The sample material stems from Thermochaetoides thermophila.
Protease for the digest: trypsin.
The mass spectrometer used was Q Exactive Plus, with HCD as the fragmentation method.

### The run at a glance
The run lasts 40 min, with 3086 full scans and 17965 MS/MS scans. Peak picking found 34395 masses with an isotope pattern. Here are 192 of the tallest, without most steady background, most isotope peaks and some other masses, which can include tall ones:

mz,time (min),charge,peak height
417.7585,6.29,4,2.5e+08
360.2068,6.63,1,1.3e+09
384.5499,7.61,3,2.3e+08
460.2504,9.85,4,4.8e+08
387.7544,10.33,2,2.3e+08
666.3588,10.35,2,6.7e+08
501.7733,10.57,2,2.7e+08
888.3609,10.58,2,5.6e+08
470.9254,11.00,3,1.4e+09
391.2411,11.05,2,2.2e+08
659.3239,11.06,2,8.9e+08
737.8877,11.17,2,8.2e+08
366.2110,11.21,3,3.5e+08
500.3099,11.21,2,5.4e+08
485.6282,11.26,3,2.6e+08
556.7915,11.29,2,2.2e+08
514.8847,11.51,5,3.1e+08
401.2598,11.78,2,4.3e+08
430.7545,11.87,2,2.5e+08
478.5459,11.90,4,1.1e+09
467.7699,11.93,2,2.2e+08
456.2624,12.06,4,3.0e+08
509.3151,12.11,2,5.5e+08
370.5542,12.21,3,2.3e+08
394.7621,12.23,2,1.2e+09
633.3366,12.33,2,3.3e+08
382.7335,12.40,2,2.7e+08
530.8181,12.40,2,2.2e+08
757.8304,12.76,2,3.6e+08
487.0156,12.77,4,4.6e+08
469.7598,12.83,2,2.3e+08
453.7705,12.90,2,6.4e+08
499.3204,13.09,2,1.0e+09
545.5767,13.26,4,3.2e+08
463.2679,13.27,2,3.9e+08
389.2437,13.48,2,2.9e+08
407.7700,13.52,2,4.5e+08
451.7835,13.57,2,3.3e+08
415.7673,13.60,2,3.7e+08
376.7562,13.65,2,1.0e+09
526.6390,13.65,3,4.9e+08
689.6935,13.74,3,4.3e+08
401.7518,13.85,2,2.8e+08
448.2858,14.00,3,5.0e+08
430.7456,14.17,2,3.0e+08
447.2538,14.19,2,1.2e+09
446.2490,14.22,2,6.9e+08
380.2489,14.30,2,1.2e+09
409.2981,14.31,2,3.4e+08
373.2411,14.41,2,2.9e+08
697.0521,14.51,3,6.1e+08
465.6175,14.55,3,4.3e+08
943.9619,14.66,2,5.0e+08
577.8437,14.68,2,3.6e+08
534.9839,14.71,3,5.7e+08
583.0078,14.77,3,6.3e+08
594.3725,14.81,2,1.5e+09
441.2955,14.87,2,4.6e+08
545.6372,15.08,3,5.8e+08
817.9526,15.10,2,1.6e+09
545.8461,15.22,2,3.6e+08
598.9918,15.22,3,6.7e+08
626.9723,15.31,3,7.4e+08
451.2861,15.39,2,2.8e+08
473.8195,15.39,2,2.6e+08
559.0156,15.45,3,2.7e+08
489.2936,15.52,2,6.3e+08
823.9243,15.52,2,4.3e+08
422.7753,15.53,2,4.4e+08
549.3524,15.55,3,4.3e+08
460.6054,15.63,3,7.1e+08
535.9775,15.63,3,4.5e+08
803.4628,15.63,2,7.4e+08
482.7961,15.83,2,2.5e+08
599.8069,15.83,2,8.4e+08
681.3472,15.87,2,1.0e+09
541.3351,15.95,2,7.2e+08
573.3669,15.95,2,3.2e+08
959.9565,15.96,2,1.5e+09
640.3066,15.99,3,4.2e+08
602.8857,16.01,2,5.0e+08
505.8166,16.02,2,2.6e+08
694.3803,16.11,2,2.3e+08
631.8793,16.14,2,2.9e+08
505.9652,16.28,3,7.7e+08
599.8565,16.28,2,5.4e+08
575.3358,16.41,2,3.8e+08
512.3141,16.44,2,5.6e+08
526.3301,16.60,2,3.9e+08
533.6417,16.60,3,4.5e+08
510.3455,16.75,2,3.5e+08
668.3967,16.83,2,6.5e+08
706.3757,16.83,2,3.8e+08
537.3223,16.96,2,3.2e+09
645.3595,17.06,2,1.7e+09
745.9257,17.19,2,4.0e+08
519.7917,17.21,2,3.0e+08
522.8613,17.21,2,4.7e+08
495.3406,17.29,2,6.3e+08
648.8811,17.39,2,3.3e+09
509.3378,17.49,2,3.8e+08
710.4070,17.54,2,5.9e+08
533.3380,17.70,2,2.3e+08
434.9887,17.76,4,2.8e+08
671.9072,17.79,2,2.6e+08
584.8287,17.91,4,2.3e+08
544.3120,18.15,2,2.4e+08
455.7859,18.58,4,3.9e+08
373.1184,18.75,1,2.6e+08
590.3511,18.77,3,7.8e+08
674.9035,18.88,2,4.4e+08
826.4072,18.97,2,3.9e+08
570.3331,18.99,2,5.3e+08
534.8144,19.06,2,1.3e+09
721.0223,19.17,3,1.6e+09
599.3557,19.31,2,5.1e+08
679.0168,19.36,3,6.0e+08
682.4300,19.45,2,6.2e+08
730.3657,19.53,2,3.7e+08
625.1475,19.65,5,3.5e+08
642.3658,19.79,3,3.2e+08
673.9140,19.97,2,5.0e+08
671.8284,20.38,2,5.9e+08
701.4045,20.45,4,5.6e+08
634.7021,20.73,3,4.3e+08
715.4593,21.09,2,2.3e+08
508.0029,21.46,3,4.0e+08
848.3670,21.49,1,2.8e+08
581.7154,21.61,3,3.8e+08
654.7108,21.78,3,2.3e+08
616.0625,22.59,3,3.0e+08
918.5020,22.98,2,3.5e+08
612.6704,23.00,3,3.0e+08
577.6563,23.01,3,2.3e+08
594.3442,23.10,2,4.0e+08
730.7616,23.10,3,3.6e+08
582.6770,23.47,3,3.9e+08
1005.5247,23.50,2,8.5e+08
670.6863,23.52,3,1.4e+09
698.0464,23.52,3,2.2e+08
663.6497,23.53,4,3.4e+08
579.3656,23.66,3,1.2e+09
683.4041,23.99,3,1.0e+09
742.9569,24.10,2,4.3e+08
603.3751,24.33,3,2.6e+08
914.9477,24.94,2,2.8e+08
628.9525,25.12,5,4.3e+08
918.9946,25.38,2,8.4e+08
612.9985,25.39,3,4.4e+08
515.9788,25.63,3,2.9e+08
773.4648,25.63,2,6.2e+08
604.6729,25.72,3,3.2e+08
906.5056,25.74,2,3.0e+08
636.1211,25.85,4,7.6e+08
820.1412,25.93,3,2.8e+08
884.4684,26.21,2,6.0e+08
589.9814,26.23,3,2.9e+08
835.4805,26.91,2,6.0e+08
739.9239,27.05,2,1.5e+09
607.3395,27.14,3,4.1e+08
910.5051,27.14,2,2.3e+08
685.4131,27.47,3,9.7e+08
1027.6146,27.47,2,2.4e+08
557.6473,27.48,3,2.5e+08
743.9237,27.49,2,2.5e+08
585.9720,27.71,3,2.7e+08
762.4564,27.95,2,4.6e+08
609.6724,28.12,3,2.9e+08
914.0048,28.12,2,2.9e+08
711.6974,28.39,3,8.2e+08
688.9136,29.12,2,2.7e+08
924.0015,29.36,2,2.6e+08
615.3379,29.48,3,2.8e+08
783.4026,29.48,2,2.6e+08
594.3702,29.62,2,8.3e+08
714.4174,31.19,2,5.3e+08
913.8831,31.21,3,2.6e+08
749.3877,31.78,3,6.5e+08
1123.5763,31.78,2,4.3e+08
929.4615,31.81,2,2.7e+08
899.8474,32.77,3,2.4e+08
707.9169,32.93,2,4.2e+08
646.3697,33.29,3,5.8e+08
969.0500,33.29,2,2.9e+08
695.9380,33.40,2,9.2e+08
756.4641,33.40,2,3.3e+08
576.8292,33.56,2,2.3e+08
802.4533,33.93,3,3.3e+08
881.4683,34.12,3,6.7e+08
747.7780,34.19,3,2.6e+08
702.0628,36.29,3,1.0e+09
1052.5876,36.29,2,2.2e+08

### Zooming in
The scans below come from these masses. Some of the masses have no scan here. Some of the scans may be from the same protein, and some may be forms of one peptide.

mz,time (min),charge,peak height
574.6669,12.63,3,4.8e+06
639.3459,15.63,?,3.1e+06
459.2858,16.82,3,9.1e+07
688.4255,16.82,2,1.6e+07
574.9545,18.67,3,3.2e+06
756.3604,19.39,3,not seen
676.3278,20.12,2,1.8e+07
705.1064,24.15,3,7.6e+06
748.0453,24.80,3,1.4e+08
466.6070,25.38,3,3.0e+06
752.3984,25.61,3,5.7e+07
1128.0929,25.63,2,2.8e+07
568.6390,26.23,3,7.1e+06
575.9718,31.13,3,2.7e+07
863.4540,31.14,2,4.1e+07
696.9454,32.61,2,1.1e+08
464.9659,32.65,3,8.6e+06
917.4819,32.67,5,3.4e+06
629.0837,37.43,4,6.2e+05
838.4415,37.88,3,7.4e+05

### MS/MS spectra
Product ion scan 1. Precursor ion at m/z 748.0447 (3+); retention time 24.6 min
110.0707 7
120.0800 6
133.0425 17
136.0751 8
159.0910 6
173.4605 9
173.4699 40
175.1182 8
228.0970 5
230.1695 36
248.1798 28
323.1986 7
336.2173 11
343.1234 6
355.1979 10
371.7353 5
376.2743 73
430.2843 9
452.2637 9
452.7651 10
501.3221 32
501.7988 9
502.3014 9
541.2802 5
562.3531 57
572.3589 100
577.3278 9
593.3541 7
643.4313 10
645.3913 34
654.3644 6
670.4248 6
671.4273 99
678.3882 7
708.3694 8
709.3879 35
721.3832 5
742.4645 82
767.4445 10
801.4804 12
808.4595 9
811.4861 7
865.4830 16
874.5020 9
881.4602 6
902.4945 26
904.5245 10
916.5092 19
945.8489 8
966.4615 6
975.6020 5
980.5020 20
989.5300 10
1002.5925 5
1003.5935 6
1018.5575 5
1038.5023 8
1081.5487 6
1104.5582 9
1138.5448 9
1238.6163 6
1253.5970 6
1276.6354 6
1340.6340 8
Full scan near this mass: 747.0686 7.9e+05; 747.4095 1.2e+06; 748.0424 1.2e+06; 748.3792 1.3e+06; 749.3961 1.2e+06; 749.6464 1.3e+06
Best hit: not identified

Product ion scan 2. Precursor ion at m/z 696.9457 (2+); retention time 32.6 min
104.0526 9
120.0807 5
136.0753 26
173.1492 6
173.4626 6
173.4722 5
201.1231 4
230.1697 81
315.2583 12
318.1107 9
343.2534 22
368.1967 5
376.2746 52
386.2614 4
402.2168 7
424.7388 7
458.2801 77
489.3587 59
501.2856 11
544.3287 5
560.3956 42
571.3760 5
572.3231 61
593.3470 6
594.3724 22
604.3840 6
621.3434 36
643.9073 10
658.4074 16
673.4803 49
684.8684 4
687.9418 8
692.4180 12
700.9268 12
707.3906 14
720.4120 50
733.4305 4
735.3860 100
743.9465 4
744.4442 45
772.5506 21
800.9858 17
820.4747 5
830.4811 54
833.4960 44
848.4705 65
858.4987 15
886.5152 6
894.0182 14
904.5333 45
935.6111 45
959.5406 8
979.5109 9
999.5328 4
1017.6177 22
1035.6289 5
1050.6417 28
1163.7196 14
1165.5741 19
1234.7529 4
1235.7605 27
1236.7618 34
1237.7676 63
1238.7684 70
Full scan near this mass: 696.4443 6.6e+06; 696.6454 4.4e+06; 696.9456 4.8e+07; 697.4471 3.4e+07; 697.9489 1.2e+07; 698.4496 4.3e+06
Best hit: [TMT6plex]-LDYVLALK[TMT6plex] [firm, 99%]
From: 40S ribosomal protein s9-like protein (CTHT_0011770, G0S0Z4, Chaetomium thermophilum)
Peak annotations:
104.0526 9 ?
120.0807 5 ?
136.0753 26 imm Y
173.1492 6 ?
173.4626 6 ?
173.4722 5 ?
201.1231 4 ?
230.1697 81 cleaved tag
315.2583 12 a1
318.1107 9 ?
343.2534 22 b1
368.1967 5 ?
376.2746 52 y1
386.2614 4 ?
402.2168 7 ?
424.7388 7 ?
458.2801 77 b2
489.3587 59 y2
501.2856 11 ?
544.3287 5 ?
560.3956 42 y3
571.3760 5 ?
572.3231 61 ?
593.3470 6 a3
594.3724 22 ?
604.3840 6 ?
621.3434 36 b3
643.9073 10 ?
658.4074 16 ?
673.4803 49 y4
684.8684 4 ?
687.9418 8 precursor-H2O++
692.4180 12 a4
700.9268 12 ?
707.3906 14 ?
720.4120 50 b4
733.4305 4 ?
735.3860 100 ?
743.9465 4 ?
744.4442 45 ?
772.5506 21 y5
800.9858 17 ?
820.4747 5 ?
830.4811 54 ?
833.4960 44 b5
848.4705 65 ?
858.4987 15 ?
886.5152 6 b6-H2O
894.0182 14 ?
904.5333 45 b6
935.6111 45 y6
959.5406 8 ?
979.5109 9 ?
999.5328 4 ?
1017.6177 22 b7
1035.6289 5 ?
1050.6417 28 y7
1163.7196 14 ?
1165.5741 19 ?
1234.7529 4 ?
1235.7605 27 ?
1236.7618 34 ?
1237.7676 63 ?
1238.7684 70 ?

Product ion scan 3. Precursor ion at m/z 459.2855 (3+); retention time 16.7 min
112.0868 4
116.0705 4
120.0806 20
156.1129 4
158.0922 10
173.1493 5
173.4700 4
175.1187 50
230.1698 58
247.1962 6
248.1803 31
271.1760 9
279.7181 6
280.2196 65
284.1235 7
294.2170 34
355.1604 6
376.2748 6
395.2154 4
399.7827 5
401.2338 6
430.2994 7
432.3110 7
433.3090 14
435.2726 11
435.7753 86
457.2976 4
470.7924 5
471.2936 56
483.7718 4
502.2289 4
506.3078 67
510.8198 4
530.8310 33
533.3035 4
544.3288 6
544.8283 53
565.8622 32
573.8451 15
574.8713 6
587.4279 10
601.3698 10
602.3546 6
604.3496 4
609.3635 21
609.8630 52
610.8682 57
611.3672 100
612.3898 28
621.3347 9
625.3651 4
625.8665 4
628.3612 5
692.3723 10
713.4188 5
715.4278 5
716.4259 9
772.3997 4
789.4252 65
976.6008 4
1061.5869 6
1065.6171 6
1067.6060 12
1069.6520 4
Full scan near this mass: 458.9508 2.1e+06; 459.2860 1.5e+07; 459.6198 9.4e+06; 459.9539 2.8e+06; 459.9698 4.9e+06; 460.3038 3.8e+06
Best hit: [TMT6plex]-K[TMT6plex]PADAFLR [firm, 99%]
From: Thiamine thiazole synthase (CTHT_0017160, G0S2G6, Chaetomium thermophilum)
Peak annotations:
112.0868 4 imm R-NH3
116.0705 4 ?
120.0806 20 imm F
156.1129 4 ?
158.0922 10 y1-NH3
173.1493 5 ?
173.4700 4 ?
175.1187 50 y1
230.1698 58 cleaved tag
247.1962 6 ?
248.1803 31 ?
271.1760 9 y2-NH3
279.7181 6 ?
280.2196 65 ?
284.1235 7 int(PAD)
294.2170 34 b1++
355.1604 6 int(PADA)
376.2748 6 ?
395.2154 4 y7++
399.7827 5 ?
401.2338 6 ?
430.2994 7 ?
432.3110 7 ?
433.3090 14 ?
435.2726 11 y3
435.7753 86 b4++
457.2976 4 ?
470.7924 5 ?
471.2936 56 b5++
483.7718 4 ?
502.2289 4 int(PADAF)
506.3078 67 y4
510.8198 4 ?
530.8310 33 ?
533.3035 4 ?
544.3288 6 ?
544.8283 53 b6++
565.8622 32 ?
573.8451 15 ?
574.8713 6 ?
587.4279 10 b1
601.3698 10 b7++
602.3546 6 ?
604.3496 4 ?
609.3635 21 ?
609.8630 52 ?
610.8682 57 ?
611.3672 100 ?
612.3898 28 ?
621.3347 9 y5
625.3651 4 ?
625.8665 4 ?
628.3612 5 ?
692.3723 10 y6
713.4188 5 ?
715.4278 5 ?
716.4259 9 ?
772.3997 4 y7-NH3
789.4252 65 y7
976.6008 4 ?
1061.5869 6 ?
1065.6171 6 ?
1067.6060 12 ?
1069.6520 4 ?

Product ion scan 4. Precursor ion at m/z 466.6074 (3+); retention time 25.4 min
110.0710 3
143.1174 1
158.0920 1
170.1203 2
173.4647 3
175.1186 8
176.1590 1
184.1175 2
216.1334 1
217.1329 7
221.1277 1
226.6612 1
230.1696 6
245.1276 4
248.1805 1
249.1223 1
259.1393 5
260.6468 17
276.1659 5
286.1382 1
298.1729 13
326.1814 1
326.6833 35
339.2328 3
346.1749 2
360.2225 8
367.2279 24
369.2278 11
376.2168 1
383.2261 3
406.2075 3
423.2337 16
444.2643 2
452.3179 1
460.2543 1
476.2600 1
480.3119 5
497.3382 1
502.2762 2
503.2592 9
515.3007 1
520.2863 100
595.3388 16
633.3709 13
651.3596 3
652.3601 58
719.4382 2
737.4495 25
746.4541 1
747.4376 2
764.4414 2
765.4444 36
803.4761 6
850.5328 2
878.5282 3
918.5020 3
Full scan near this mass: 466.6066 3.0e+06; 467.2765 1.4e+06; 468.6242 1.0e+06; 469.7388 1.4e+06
Best hit: [TMT6plex]-HLDGLLPFTR [firm, 99%]
From: Uncharacterized protein (CTHT_0003870, G0RZR2, Chaetomium thermophilum)
Peak annotations:
110.0710 3 imm H
143.1174 1 ?
158.0920 1 y1-NH3
170.1203 2 ?
173.4647 3 ?
175.1186 8 y1
176.1590 1 ?
184.1175 2 b1++
216.1334 1 ?
217.1329 7 int(PF-CO)
221.1277 1 int(FT-CO)
226.6612 1 ?
230.1696 6 cleaved tag
245.1276 4 int(PF)
248.1805 1 ?
249.1223 1 int(FT)
259.1393 5 y2-NH3
260.6468 17 y4++
276.1659 5 y2
286.1382 1 int(LDG)
298.1729 13 b3++
326.1814 1 ?
326.6833 35 b4++
339.2328 3 a1
346.1749 2 int(PFT)
360.2225 8 ?
367.2279 24 b1
369.2278 11 ?
376.2168 1 ?
383.2261 3 b5++
406.2075 3 y3-NH3
423.2337 16 y3
444.2643 2 ?
452.3179 1 a2
460.2543 1 ?
476.2600 1 ?
480.3119 5 b2
497.3382 1 ?
502.2762 2 y4-H2O
503.2592 9 y4-NH3
515.3007 1 ?
520.2863 100 y4
595.3388 16 b3
633.3709 13 y5
651.3596 3 ?
652.3601 58 b4
719.4382 2 ?
737.4495 25 a5
746.4541 1 y6
747.4376 2 b5-H2O
764.4414 2 ?
765.4444 36 b5
803.4761 6 y7
850.5328 2 a6
878.5282 3 b6
918.5020 3 y8

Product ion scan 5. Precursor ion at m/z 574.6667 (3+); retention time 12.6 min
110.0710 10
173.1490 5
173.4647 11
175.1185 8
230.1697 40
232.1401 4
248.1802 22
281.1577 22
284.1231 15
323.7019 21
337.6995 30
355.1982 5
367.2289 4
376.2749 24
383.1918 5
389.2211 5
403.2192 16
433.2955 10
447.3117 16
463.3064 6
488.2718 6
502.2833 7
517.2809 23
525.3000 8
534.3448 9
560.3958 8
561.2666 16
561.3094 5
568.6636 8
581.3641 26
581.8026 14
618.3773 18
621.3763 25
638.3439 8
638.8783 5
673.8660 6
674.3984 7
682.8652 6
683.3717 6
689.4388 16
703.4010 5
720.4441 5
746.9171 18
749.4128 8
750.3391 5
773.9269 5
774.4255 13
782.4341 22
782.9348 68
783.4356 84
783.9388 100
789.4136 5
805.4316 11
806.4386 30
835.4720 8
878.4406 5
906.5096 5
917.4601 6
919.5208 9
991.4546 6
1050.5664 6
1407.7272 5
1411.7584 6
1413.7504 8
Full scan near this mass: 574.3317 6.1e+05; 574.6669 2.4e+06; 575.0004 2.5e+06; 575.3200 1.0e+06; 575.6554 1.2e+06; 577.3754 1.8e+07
Best hit: [TMT6plex]-SEDK[TMT6plex]N[Deamidated]ELAK[TMT6plex] [firm, 99%]
From: 60S ribosomal protein L8 (CTHT_0042550, G0SAJ9, Chaetomium thermophilum)
Peak annotations:
110.0710 10 ?
173.1490 5 ?
173.4647 11 ?
175.1185 8 ?
230.1697 40 cleaved tag
232.1401 4 ?
248.1802 22 ?
281.1577 22 ?
284.1231 15 ?
323.7019 21 ?
337.6995 30 ?
355.1982 5 ?
367.2289 4 ?
376.2749 24 y1
383.1918 5 ?
389.2211 5 ?
403.2192 16 ?
433.2955 10 ?
447.3117 16 y2
463.3064 6 ?
488.2718 6 ?
502.2833 7 ?
517.2809 23 b5++
525.3000 8 ?
534.3448 9 ?
560.3958 8 y3
561.2666 16 b3
561.3094 5 ?
568.6636 8 precursor-H2O+++
581.3641 26 y6++
581.8026 14 b6++
618.3773 18 ?
621.3763 25 ?
638.3439 8 b7++
638.8783 5 y7++
673.8660 6 b8++
674.3984 7 ?
682.8652 6 ?
683.3717 6 ?
689.4388 16 y4
703.4010 5 y8++
720.4441 5 ?
746.9171 18 ?
749.4128 8 ?
750.3391 5 ?
773.9269 5 ?
774.4255 13 ?
782.4341 22 ?
782.9348 68 ?
783.4356 84 ?
783.9388 100 ?
789.4136 5 ?
805.4316 11 ?
806.4386 30 ?
835.4720 8 ?
878.4406 5 ?
906.5096 5 ?
917.4601 6 ?
919.5208 9 ?
991.4546 6 ?
1050.5664 6 ?
1407.7272 5 ?
1411.7584 6 ?
1413.7504 8 ?

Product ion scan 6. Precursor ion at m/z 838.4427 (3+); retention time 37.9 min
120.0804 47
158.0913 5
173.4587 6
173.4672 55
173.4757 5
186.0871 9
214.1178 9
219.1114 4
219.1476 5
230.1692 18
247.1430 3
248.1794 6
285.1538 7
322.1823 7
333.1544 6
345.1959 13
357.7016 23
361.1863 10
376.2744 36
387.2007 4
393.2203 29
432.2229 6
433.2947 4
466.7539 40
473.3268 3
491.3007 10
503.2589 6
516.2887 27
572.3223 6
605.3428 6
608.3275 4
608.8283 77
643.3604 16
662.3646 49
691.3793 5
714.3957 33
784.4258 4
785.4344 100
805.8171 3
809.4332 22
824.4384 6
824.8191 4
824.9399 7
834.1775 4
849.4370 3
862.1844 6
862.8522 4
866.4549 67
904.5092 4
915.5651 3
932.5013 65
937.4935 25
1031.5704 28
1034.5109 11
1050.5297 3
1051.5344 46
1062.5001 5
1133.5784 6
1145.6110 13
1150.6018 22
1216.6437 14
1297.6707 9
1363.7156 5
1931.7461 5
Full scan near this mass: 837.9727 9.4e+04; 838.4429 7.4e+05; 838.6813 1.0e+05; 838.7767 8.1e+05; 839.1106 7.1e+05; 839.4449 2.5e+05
Best hit: [TMT6plex]-N[Deamidated]NLAAAFVNAFVNAGFGNDK[TMT6plex] [good, 95%]
From: 26S proteasome regulatory subunit RPN1 (CTHT_0033320, G0S5K9, Chaetomium thermophilum)
Peak annotations:
120.0804 47 imm F
158.0913 5 int(NA-CO)
173.4587 6 ?
173.4672 55 ?
173.4757 5 ?
186.0871 9 int(NA)
214.1178 9 int(VN)
219.1114 4 int(AF)
219.1476 5 int(FV-CO)
230.1692 18 cleaved tag
247.1430 3 int(FV)
248.1794 6 ?
285.1538 7 int(VNA)
322.1823 7 ?
333.1544 6 int(NAF)
345.1959 13 b1
357.7016 23 ?
361.1863 10 int(FVN)
376.2744 36 y1
387.2007 4 ?
393.2203 29 ?
432.2229 6 int(AFVN)
433.2947 4 ?
466.7539 40 ?
473.3268 3 ?
491.3007 10 y2
503.2589 6 ?
516.2887 27 ?
572.3223 6 b3
605.3428 6 y3
608.3275 4 ?
608.8283 77 ?
643.3604 16 b4
662.3646 49 y4
691.3793 5 ?
714.3957 33 b5
784.4258 4 ?
785.4344 100 b6
805.8171 3 ?
809.4332 22 y5
824.4384 6 ?
824.8191 4 ?
824.9399 7 ?
834.1775 4 ?
849.4370 3 ?
862.1844 6 ?
862.8522 4 ?
866.4549 67 y6
904.5092 4 a7
915.5651 3 ?
932.5013 65 b7
937.4935 25 y7
1031.5704 28 b8
1034.5109 11 y8-NH3
1050.5297 3 ?
1051.5344 46 y8
1062.5001 5 ?
1133.5784 6 y9-NH3
1145.6110 13 b9
1150.6018 22 y9
1216.6437 14 b10
1297.6707 9 y10
1363.7156 5 b11
1931.7461 5 ?

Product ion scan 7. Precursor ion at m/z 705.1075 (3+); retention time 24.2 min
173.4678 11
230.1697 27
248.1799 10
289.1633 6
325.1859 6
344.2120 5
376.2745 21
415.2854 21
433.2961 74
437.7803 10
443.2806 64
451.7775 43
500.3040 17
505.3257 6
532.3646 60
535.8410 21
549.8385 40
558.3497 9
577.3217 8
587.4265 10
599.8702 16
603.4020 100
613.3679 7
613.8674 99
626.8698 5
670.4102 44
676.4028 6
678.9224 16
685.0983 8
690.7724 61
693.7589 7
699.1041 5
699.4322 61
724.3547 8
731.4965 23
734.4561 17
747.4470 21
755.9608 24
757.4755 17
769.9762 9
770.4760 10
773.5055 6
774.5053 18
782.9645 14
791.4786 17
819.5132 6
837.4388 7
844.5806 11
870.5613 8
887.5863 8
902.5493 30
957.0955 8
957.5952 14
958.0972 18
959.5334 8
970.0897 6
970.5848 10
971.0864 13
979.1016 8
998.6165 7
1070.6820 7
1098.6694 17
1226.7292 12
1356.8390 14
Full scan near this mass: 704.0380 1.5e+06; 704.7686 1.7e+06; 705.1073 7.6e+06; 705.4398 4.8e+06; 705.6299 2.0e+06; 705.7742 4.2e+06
Best hit: [TMT6plex]-K[TMT6plex]WEIVPWNIIK[TMT6plex] [fair, 70%]; else [TMT6plex]-K[TMT6plex]WEIVPWINIK[TMT6plex] [speculative, 25%]
From: Mannosyltransferase (CTHT_0036170, G0S7A6, Chaetomium thermophilum), if the peptide is right
Peak annotations (first sequence):
173.4678 11 ?
230.1697 27 cleaved tag
248.1799 10 ?
289.1633 6 ?
325.1859 6 ?
344.2120 5 ?
376.2745 21 y1
415.2854 21 ?
433.2961 74 ?
437.7803 10 ?
443.2806 64 ?
451.7775 43 b3++
500.3040 17 ?
505.3257 6 ?
532.3646 60 ?
535.8410 21 ?
549.8385 40 y7++
558.3497 9 ?
577.3217 8 ?
587.4265 10 b1
599.8702 16 ?
603.4020 100 ?
613.3679 7 ?
613.8674 99 ?
626.8698 5 ?
670.4102 44 ?
676.4028 6 ?
678.9224 16 ?
685.0983 8 ?
690.7724 61 ?
693.7589 7 ?
699.1041 5 precursor-H2O+++
699.4322 61 ?
724.3547 8 ?
731.4965 23 ?
734.4561 17 ?
747.4470 21 ?
755.9608 24 ?
757.4755 17 ?
769.9762 9 ?
770.4760 10 ?
773.5055 6 b2
774.5053 18 ?
782.9645 14 ?
791.4786 17 ?
819.5132 6 ?
837.4388 7 ?
844.5806 11 ?
870.5613 8 ?
887.5863 8 ?
902.5493 30 b3
957.0955 8 ?
957.5952 14 ?
958.0972 18 ?
959.5334 8 ?
970.0897 6 ?
970.5848 10 ?
971.0864 13 ?
979.1016 8 ?
998.6165 7 b4-NH3
1070.6820 7 ?
1098.6694 17 ?
1226.7292 12 ?
1356.8390 14 ?

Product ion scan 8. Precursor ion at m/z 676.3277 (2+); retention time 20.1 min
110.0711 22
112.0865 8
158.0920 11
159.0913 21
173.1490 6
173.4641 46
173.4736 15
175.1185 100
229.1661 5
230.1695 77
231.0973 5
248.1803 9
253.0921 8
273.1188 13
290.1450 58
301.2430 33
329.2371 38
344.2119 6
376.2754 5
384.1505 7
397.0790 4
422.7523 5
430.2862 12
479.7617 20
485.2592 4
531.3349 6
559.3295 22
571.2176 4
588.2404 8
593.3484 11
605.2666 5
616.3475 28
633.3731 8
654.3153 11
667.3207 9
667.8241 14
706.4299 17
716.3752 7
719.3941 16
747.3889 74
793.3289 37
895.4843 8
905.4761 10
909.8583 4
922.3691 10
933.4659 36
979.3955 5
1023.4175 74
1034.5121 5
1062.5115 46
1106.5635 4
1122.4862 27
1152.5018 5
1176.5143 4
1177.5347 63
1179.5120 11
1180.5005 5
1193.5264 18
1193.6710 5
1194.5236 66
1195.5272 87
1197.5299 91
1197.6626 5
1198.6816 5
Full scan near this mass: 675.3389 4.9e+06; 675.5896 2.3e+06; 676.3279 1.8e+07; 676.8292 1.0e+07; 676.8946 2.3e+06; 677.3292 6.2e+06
Best hit: [TMT6plex]-VTEGMWEDR [firm, 99%]
From: Small ribosomal subunit protein mS41 (CTHT_0061600, G0SFC9, Chaetomium thermophilum)
Peak annotations:
110.0711 22 ?
112.0865 8 imm R-NH3
158.0920 11 y1-NH3
159.0913 21 imm W
173.1490 6 ?
173.4641 46 ?
173.4736 15 ?
175.1185 100 y1
229.1661 5 ?
230.1695 77 cleaved tag
231.0973 5 int(TE)
248.1803 9 ?
253.0921 8 ?
273.1188 13 y2-NH3
290.1450 58 y2
301.2430 33 a1
329.2371 38 b1
344.2119 6 ?
376.2754 5 ?
384.1505 7 ?
397.0790 4 ?
422.7523 5 ?
430.2862 12 b2
479.7617 20 ?
485.2592 4 ?
531.3349 6 a3
559.3295 22 b3
571.2176 4 ?
588.2404 8 y4-NH3
593.3484 11 ?
605.2666 5 y4
616.3475 28 b4
633.3731 8 ?
654.3153 11 ?
667.3207 9 precursor-H2O++
667.8241 14 precursor-H2O++ isotope
706.4299 17 ?
716.3752 7 ?
719.3941 16 a5
747.3889 74 b5
793.3289 37 y6
895.4843 8 ?
905.4761 10 a6
909.8583 4 ?
922.3691 10 y7
933.4659 36 b6
979.3955 5 ?
1023.4175 74 y8
1034.5121 5 a7
1062.5115 46 b7
1106.5635 4 ?
1122.4862 27 ?
1152.5018 5 ?
1176.5143 4 ?
1177.5347 63 b8
1179.5120 11 ?
1180.5005 5 ?
1193.5264 18 ?
1193.6710 5 ?
1194.5236 66 ?
1195.5272 87 ?
1197.5299 91 ?
1197.6626 5 ?
1198.6816 5 ?

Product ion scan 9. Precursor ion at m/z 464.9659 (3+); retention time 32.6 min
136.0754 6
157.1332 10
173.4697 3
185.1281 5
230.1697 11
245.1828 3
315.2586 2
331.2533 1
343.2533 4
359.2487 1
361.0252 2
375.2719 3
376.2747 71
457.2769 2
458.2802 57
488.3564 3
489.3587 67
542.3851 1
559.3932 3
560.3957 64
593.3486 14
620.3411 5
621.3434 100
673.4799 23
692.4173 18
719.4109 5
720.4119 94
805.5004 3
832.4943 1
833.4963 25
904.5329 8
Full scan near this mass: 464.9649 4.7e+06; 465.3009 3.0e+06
The same neutral mass as scan 2, at another charge and at about the same time. The peaks in common include scan 2's b3, b4, b5, b6, y1, y2, y3 and y4.
Best hit: [TMT6plex]-LDYVLALK[TMT6plex] [firm, 99%]
From: 40S ribosomal protein s9-like protein (CTHT_0011770, G0S0Z4, Chaetomium thermophilum)
Peak annotations:
136.0754 6 imm Y
157.1332 10 int(LA-CO)
173.4697 3 ?
185.1281 5 int(LA)
230.1697 11 cleaved tag
245.1828 3 y2++
315.2586 2 a1
331.2533 1 ?
343.2533 4 b1
359.2487 1 y1-NH3
361.0252 2 ?
375.2719 3 ?
376.2747 71 y1
457.2769 2 ?
458.2802 57 b2
488.3564 3 ?
489.3587 67 y2
542.3851 1 y3-H2O
559.3932 3 ?
560.3957 64 y3
593.3486 14 a3
620.3411 5 ?
621.3434 100 b3
673.4799 23 y4
692.4173 18 a4
719.4109 5 ?
720.4119 94 b4
805.5004 3 a5
832.4943 1 ?
833.4963 25 b5
904.5329 8 b6

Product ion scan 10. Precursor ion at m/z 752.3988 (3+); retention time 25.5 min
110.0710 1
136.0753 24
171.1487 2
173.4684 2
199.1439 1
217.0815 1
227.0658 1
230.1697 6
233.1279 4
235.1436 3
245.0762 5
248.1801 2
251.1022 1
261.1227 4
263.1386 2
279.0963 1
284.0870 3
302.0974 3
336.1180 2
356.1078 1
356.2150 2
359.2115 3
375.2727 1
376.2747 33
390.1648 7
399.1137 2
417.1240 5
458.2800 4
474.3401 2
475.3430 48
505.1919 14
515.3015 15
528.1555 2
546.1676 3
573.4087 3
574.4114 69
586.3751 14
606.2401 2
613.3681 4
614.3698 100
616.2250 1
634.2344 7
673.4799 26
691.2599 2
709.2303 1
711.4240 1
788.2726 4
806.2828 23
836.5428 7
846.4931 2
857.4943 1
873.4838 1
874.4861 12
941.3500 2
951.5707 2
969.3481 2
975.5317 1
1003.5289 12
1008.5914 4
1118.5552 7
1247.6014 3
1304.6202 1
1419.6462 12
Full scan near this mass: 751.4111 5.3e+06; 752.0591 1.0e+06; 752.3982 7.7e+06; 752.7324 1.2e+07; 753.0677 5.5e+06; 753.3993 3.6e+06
Best hit: [TMT6plex]-EVGVPYEDEGDYVVVK[TMT6plex] [firm, 99%]
From: Thiamine thiazole synthase (CTHT_0017160, G0S2G6, Chaetomium thermophilum)
Peak annotations:
110.0710 1 ?
136.0753 24 imm Y
171.1487 2 int(VV-CO)
173.4684 2 ?
199.1439 1 int(VV)
217.0815 1 int(ED-CO)
227.0658 1 int(ED-H2O)
230.1697 6 cleaved tag
233.1279 4 int(PY-CO)
235.1436 3 int(YV-CO)
245.0762 5 int(ED)
248.1801 2 ?
251.1022 1 int(DY-CO)
261.1227 4 int(PY)
263.1386 2 int(YV)
279.0963 1 int(DY)
284.0870 3 int(DEG-H2O)
302.0974 3 int(DEG)
336.1180 2 int(GDY)
356.1078 1 ?
356.2150 2 ?
359.2115 3 b1
375.2727 1 ?
376.2747 33 y1
390.1648 7 int(PYE)
399.1137 2 ?
417.1240 5 int(DEGD)
458.2800 4 b2
474.3401 2 ?
475.3430 48 y2
505.1919 14 int(PYED)
515.3015 15 b3
528.1555 2 ?
546.1676 3 ?
573.4087 3 ?
574.4114 69 y3
586.3751 14 a4
606.2401 2 ?
613.3681 4 ?
614.3698 100 b4
616.2250 1 ?
634.2344 7 int(PYEDE)
673.4799 26 y4
691.2599 2 int(PYEDEG)
709.2303 1 ?
711.4240 1 b5
788.2726 4 ?
806.2828 23 ?
836.5428 7 y5
846.4931 2 a6
857.4943 1 ?
873.4838 1 ?
874.4861 12 b6
941.3500 2 ?
951.5707 2 y6
969.3481 2 ?
975.5317 1 a7
1003.5289 12 b7
1008.5914 4 y7
1118.5552 7 b8
1247.6014 3 b9
1304.6202 1 b10
1419.6462 12 b11

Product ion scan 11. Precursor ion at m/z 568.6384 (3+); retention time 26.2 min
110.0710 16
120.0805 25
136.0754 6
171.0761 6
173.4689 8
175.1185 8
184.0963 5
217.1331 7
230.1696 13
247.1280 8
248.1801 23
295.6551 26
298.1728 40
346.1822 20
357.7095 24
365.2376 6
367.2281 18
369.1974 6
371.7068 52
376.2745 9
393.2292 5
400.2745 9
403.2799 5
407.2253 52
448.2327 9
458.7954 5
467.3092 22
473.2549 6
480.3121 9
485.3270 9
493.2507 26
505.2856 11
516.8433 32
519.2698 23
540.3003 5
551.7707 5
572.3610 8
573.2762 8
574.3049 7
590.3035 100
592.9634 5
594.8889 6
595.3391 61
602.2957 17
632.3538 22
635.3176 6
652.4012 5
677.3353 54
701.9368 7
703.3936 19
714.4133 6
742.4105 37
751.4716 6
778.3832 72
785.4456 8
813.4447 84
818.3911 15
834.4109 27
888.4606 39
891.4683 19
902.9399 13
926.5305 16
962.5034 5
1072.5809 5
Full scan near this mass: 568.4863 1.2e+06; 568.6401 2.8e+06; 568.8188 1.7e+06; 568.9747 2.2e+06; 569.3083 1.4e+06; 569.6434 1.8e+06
Best hit: [TMT6plex]-HIDFALTSPFGGGR [firm, 99%]
From: 40S ribosomal protein s9-like protein (CTHT_0011770, G0S0Z4, Chaetomium thermophilum)
Peak annotations:
110.0710 16 imm H
120.0805 25 imm F
136.0754 6 ?
171.0761 6 ?
173.4689 8 ?
175.1185 8 y1
184.0963 5 ?
217.1331 7 ?
230.1696 13 cleaved tag
247.1280 8 y5++
248.1801 23 ?
295.6551 26 y6++
298.1728 40 b3++
346.1822 20 y4
357.7095 24 ?
365.2376 6 ?
367.2281 18 b1
369.1974 6 ?
371.7068 52 b4++
376.2745 9 ?
393.2292 5 ?
400.2745 9 ?
403.2799 5 ?
407.2253 52 b5++
448.2327 9 ?
458.7954 5 ?
467.3092 22 ?
473.2549 6 ?
480.3121 9 b2
485.3270 9 ?
493.2507 26 y5
505.2856 11 b7-H2O++
516.8433 32 ?
519.2698 23 ?
540.3003 5 ?
551.7707 5 ?
572.3610 8 ?
573.2762 8 y6-NH3
574.3049 7 ?
590.3035 100 y6
592.9634 5 ?
594.8889 6 ?
595.3391 61 b3
602.2957 17 ?
632.3538 22 ?
635.3176 6 ?
652.4012 5 ?
677.3353 54 y7
701.9368 7 ?
703.3936 19 ?
714.4133 6 a4
742.4105 37 b4
751.4716 6 ?
778.3832 72 y8
785.4456 8 a5
813.4447 84 b5
818.3911 15 ?
834.4109 27 ?
888.4606 39 ?
891.4683 19 y9
902.9399 13 ?
926.5305 16 b6
962.5034 5 y10
1072.5809 5 ?

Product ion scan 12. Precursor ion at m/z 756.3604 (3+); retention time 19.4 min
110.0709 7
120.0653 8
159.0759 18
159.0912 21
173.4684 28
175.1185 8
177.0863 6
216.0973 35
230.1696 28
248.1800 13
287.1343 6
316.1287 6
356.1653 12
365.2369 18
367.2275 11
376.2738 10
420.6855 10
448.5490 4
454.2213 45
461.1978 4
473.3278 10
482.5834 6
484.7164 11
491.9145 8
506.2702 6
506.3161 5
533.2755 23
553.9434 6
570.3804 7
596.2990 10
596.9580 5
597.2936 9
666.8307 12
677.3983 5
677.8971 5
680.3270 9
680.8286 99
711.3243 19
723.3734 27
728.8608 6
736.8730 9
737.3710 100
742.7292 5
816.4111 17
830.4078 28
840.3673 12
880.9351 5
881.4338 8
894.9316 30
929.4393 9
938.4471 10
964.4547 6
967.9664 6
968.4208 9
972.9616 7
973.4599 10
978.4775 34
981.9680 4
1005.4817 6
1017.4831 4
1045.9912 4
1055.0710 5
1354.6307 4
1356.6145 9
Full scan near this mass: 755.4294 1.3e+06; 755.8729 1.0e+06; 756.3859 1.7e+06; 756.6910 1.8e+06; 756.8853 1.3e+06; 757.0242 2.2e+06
Best hit: not identified

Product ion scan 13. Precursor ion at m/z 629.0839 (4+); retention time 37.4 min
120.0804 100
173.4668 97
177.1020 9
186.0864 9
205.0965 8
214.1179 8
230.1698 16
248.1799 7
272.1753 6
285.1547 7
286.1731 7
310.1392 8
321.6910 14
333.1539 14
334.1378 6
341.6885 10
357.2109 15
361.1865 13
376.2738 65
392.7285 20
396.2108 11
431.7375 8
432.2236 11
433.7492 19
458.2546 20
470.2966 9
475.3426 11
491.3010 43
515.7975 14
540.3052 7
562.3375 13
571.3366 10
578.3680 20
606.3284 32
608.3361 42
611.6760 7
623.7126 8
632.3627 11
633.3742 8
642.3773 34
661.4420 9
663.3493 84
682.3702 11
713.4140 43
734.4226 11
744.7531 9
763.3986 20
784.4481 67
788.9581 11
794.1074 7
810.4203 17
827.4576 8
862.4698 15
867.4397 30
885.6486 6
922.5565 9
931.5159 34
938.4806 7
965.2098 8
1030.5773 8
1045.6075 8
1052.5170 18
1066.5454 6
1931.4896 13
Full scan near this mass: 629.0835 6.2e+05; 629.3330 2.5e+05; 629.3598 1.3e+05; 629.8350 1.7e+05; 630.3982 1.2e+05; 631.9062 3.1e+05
Best hit: [TMT6plex]-NNLAAAFVNAFVNAGFGN[Deamidated]DK[TMT6plex] [firm, 99%]
From: 26S proteasome regulatory subunit RPN1 (CTHT_0033320, G0S5K9, Chaetomium thermophilum)
Peak annotations:
120.0804 100 imm F
173.4668 97 ?
177.1020 9 int(GF-CO)
186.0864 9 int(NA)
205.0965 8 int(GF)
214.1179 8 int(VN)
230.1698 16 cleaved tag
248.1799 7 ?
272.1753 6 ?
285.1547 7 int(VNA)
286.1731 7 ?
310.1392 8 ?
321.6910 14 ?
333.1539 14 int(NAF)
334.1378 6 ?
341.6885 10 ?
357.2109 15 ?
361.1865 13 int(FVN)
376.2738 65 y1
392.7285 20 ?
396.2108 11 ?
431.7375 8 ?
432.2236 11 int(AFVN)
433.7492 19 ?
458.2546 20 b2
470.2966 9 ?
475.3426 11 ?
491.3010 43 y2
515.7975 14 ?
540.3052 7 ?
562.3375 13 ?
571.3366 10 b3
578.3680 20 ?
606.3284 32 y3
608.3361 42 ?
611.6760 7 ?
623.7126 8 ?
632.3627 11 ?
633.3742 8 ?
642.3773 34 b4
661.4420 9 ?
663.3493 84 y4
682.3702 11 ?
713.4140 43 b5
734.4226 11 ?
744.7531 9 ?
763.3986 20 ?
784.4481 67 b6
788.9581 11 ?
794.1074 7 ?
810.4203 17 y5
827.4576 8 ?
862.4698 15 ?
867.4397 30 y6
885.6486 6 ?
922.5565 9 ?
931.5159 34 b7
938.4806 7 y7
965.2098 8 ?
1030.5773 8 b8
1045.6075 8 ?
1052.5170 18 y8
1066.5454 6 ?
1931.4896 13 ?

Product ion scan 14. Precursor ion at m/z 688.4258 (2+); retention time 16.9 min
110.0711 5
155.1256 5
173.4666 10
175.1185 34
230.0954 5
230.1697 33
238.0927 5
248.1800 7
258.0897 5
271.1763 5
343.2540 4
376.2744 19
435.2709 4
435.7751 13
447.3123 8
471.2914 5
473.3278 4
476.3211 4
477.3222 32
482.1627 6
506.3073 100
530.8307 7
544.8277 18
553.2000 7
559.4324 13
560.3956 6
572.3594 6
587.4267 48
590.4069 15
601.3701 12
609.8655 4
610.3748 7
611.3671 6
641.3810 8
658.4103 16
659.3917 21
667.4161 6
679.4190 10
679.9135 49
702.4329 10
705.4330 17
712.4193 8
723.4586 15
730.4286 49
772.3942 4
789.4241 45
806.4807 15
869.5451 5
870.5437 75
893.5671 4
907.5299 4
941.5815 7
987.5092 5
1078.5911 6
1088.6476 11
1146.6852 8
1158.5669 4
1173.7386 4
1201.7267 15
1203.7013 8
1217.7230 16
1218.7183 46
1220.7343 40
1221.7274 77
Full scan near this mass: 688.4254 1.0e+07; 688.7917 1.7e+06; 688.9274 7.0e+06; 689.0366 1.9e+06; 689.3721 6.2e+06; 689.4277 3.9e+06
Same neutral mass as scan 3, in a different charge state and at about the same time. Shared peaks include scan 3's b4++, b5++, b6++, b7++, y1, y3, y4 and y7.
Best hit: [TMT6plex]-K[TMT6plex]PADAFLR [firm, 98%]
From: Thiamine thiazole synthase (CTHT_0017160, G0S2G6, Chaetomium thermophilum)
Peak annotations:
110.0711 5 ?
155.1256 5 ?
173.4666 10 ?
175.1185 34 y1
230.0954 5 ?
230.1697 33 cleaved tag
238.0927 5 ?
248.1800 7 ?
258.0897 5 ?
271.1763 5 y2-NH3
343.2540 4 ?
376.2744 19 ?
435.2709 4 y3
435.7751 13 b4++
447.3123 8 ?
471.2914 5 b5++
473.3278 4 ?
476.3211 4 ?
477.3222 32 ?
482.1627 6 ?
506.3073 100 y4
530.8307 7 ?
544.8277 18 b6++
553.2000 7 ?
559.4324 13 a1
560.3956 6 ?
572.3594 6 ?
587.4267 48 b1
590.4069 15 ?
601.3701 12 b7++
609.8655 4 ?
610.3748 7 ?
611.3671 6 ?
641.3810 8 ?
658.4103 16 ?
659.3917 21 ?
667.4161 6 ?
679.4190 10 precursor-H2O++
679.9135 49 precursor-NH3++
702.4329 10 ?
705.4330 17 ?
712.4193 8 ?
723.4586 15 ?
730.4286 49 ?
772.3942 4 y7-NH3
789.4241 45 y7
806.4807 15 ?
869.5451 5 ?
870.5437 75 b4
893.5671 4 ?
907.5299 4 ?
941.5815 7 b5
987.5092 5 ?
1078.5911 6 ?
1088.6476 11 b6
1146.6852 8 ?
1158.5669 4 ?
1173.7386 4 a7
1201.7267 15 b7
1203.7013 8 ?
1217.7230 16 ?
1218.7183 46 ?
1220.7343 40 ?
1221.7274 77 ?
Looks chimeric with: [TMT6plex]-LQTSAPC[Carbamidomethyl]GGGTTDITK[TMT6plex] [z=3] - y1 (376.2744), y2 (477.3222), b3 (572.3594), y3 (590.4069), b4 (659.3917), y4 (705.4330), b5 (730.4286), y5 (806.4807), y6 (907.5299), b7 (987.5092), y9 (1078.5911), b10 (1158.5669)

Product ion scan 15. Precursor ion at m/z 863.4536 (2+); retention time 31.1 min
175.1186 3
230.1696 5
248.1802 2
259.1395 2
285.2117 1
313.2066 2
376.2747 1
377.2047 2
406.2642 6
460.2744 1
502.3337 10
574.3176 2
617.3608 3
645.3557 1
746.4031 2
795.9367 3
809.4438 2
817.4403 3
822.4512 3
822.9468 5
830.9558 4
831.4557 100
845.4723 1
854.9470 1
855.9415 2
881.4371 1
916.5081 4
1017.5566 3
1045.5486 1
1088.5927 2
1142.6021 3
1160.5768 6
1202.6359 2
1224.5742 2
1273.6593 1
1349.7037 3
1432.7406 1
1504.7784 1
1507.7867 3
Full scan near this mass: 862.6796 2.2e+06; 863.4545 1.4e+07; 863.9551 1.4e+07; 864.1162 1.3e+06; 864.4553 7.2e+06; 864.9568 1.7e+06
Best hit: [TMT6plex]-M[Oxidation]FNATAVEDLITR [firm, 99%]
From: Thiamine thiazole synthase (CTHT_0017160, G0S2G6, Chaetomium thermophilum)
Peak annotations:
175.1186 3 y1
230.1696 5 cleaved tag
248.1802 2 ?
259.1395 2 y2-NH3
285.2117 1 ?
313.2066 2 ?
376.2747 1 ?
377.2047 2 b1
406.2642 6 ?
460.2744 1 b2-CH4SO
502.3337 10 y4
574.3176 2 b3-CH4SO
617.3608 3 y5
645.3557 1 b4-CH4SO
746.4031 2 y6
795.9367 3 ?
809.4438 2 ?
817.4403 3 b6-CH4SO
822.4512 3 ?
822.9468 5 ?
830.9558 4 ?
831.4557 100 precursor-CH4SO++
845.4723 1 y7
854.9470 1 precursor-NH3++
855.9415 2 ?
881.4371 1 b6
916.5081 4 y8
1017.5566 3 y9
1045.5486 1 b8-CH4SO
1088.5927 2 y10
1142.6021 3 ?
1160.5768 6 b9-CH4SO
1202.6359 2 y11
1224.5742 2 b9
1273.6593 1 b10-CH4SO
1349.7037 3 y12
1432.7406 1 b11-H2O
1504.7784 1 ?
1507.7867 3 ?

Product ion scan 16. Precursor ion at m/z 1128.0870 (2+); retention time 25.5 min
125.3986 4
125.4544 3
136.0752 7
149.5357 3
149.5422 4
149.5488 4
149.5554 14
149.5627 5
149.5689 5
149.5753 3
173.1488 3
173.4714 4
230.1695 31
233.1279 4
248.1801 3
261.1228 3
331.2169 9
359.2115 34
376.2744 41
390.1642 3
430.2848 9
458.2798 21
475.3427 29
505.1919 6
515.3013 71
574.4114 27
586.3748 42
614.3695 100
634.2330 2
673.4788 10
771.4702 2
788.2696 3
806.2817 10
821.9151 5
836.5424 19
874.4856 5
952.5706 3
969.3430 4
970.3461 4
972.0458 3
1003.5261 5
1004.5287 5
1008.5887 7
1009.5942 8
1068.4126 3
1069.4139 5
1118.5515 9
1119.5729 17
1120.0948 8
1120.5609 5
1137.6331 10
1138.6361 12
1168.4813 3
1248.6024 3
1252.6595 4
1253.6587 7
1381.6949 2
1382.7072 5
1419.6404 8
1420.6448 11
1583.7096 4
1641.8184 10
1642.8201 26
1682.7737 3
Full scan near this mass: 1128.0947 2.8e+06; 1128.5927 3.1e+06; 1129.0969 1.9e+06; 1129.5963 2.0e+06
Same neutral mass as scan 10, at another charge and at about the same time. Recurring here: scan 10's b8, b11, y1, y2, y3, y4, y5 and y7.
Best hit: [TMT6plex]-EVGVPYEDEGDYVVVK[TMT6plex] [good, 90%]
From: Thiamine thiazole synthase (CTHT_0017160, G0S2G6, Chaetomium thermophilum)
Peak annotations:
125.3986 4 ?
125.4544 3 ?
136.0752 7 imm Y
149.5357 3 ?
149.5422 4 ?
149.5488 4 ?
149.5554 14 ?
149.5627 5 ?
149.5689 5 ?
149.5753 3 ?
173.1488 3 ?
173.4714 4 ?
230.1695 31 cleaved tag
233.1279 4 int(PY-CO)
248.1801 3 ?
261.1228 3 int(PY)
331.2169 9 a1
359.2115 34 b1
376.2744 41 y1
390.1642 3 int(PYE)
430.2848 9 a2
458.2798 21 b2
475.3427 29 y2
505.1919 6 int(PYED)
515.3013 71 b3
574.4114 27 y3
586.3748 42 a4
614.3695 100 b4
634.2330 2 int(PYEDE)
673.4788 10 y4
771.4702 2 ?
788.2696 3 ?
806.2817 10 ?
821.9151 5 ?
836.5424 19 y5
874.4856 5 b6
952.5706 3 ?
969.3430 4 ?
970.3461 4 ?
972.0458 3 ?
1003.5261 5 b7
1004.5287 5 b7 isotope
1008.5887 7 y7
1009.5942 8 ?
1068.4126 3 ?
1069.4139 5 ?
1118.5515 9 b8
1119.5729 17 precursor-NH3++
1120.0948 8 ?
1120.5609 5 ?
1137.6331 10 y8
1138.6361 12 y8 isotope
1168.4813 3 ?
1248.6024 3 ?
1252.6595 4 y9
1253.6587 7 ?
1381.6949 2 y10
1382.7072 5 ?
1419.6404 8 b11
1420.6448 11 b11 isotope
1583.7096 4 ?
1641.8184 10 y12
1642.8201 26 ?
1682.7737 3 ?

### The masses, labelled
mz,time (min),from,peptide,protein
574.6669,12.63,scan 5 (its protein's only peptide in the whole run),[TMT6plex]-SEDK[TMT6plex]N[Deamidated]ELAK[TMT6plex],60S ribosomal protein L8 (G0SAJ9) (rests on one peptide)
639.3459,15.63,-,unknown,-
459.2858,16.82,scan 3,[TMT6plex]-K[TMT6plex]PADAFLR,Thiamine thiazole synthase (G0S2G6)
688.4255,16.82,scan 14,[TMT6plex]-K[TMT6plex]PADAFLR,Thiamine thiazole synthase (G0S2G6)
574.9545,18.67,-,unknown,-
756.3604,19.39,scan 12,unknown,-
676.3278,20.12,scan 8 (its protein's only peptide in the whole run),[TMT6plex]-VTEGMWEDR,Small ribosomal subunit protein mS41 (G0SFC9) (rests on one peptide)
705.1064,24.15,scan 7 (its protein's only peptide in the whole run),[TMT6plex]-K[TMT6plex]WEIVPWNIIK[TMT6plex] (uncertain),"Mannosyltransferase (G0S7A6), if the peptide is right (rests on one peptide)"
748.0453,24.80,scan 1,unknown,-
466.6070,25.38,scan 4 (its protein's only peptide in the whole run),[TMT6plex]-HLDGLLPFTR,Uncharacterized protein (G0RZR2) (rests on one peptide)
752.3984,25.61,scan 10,[TMT6plex]-EVGVPYEDEGDYVVVK[TMT6plex],Thiamine thiazole synthase (G0S2G6)
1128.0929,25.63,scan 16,[TMT6plex]-EVGVPYEDEGDYVVVK[TMT6plex],Thiamine thiazole synthase (G0S2G6)
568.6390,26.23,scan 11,[TMT6plex]-HIDFALTSPFGGGR,40S ribosomal protein s9-like protein (G0S0Z4)
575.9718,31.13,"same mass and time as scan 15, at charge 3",[TMT6plex]-M[Oxidation]FNATAVEDLITR,Thiamine thiazole synthase (G0S2G6)
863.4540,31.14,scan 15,[TMT6plex]-M[Oxidation]FNATAVEDLITR,Thiamine thiazole synthase (G0S2G6)
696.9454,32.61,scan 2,[TMT6plex]-LDYVLALK[TMT6plex],40S ribosomal protein s9-like protein (G0S0Z4)
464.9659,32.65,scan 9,[TMT6plex]-LDYVLALK[TMT6plex],40S ribosomal protein s9-like protein (G0S0Z4)
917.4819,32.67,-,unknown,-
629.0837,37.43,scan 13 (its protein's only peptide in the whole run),[TMT6plex]-NNLAAAFVNAFVNAGFGN[Deamidated]DK[TMT6plex],26S proteasome regulatory subunit RPN1 (G0S5K9) (rests on one peptide)
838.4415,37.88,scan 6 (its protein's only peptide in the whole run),[TMT6plex]-N[Deamidated]NLAAAFVNAFVNAGFGNDK[TMT6plex],26S proteasome regulatory subunit RPN1 (G0S5K9) (rests on one peptide)

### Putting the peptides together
- Scans 2, 9 and 11: 2 peptides of 40S ribosomal protein s9-like protein (CTHT_0011770, G0S0Z4, Chaetomium thermophilum). These scans cover residues 91-98 and 153-166 of its 190 residues.
- Scans 3, 10, 14, 15 and 16: 3 peptides of Thiamine thiazole synthase (CTHT_0017160, G0S2G6, Chaetomium thermophilum). These scans cover residues 134-157 and 178-190 of its 330 residues.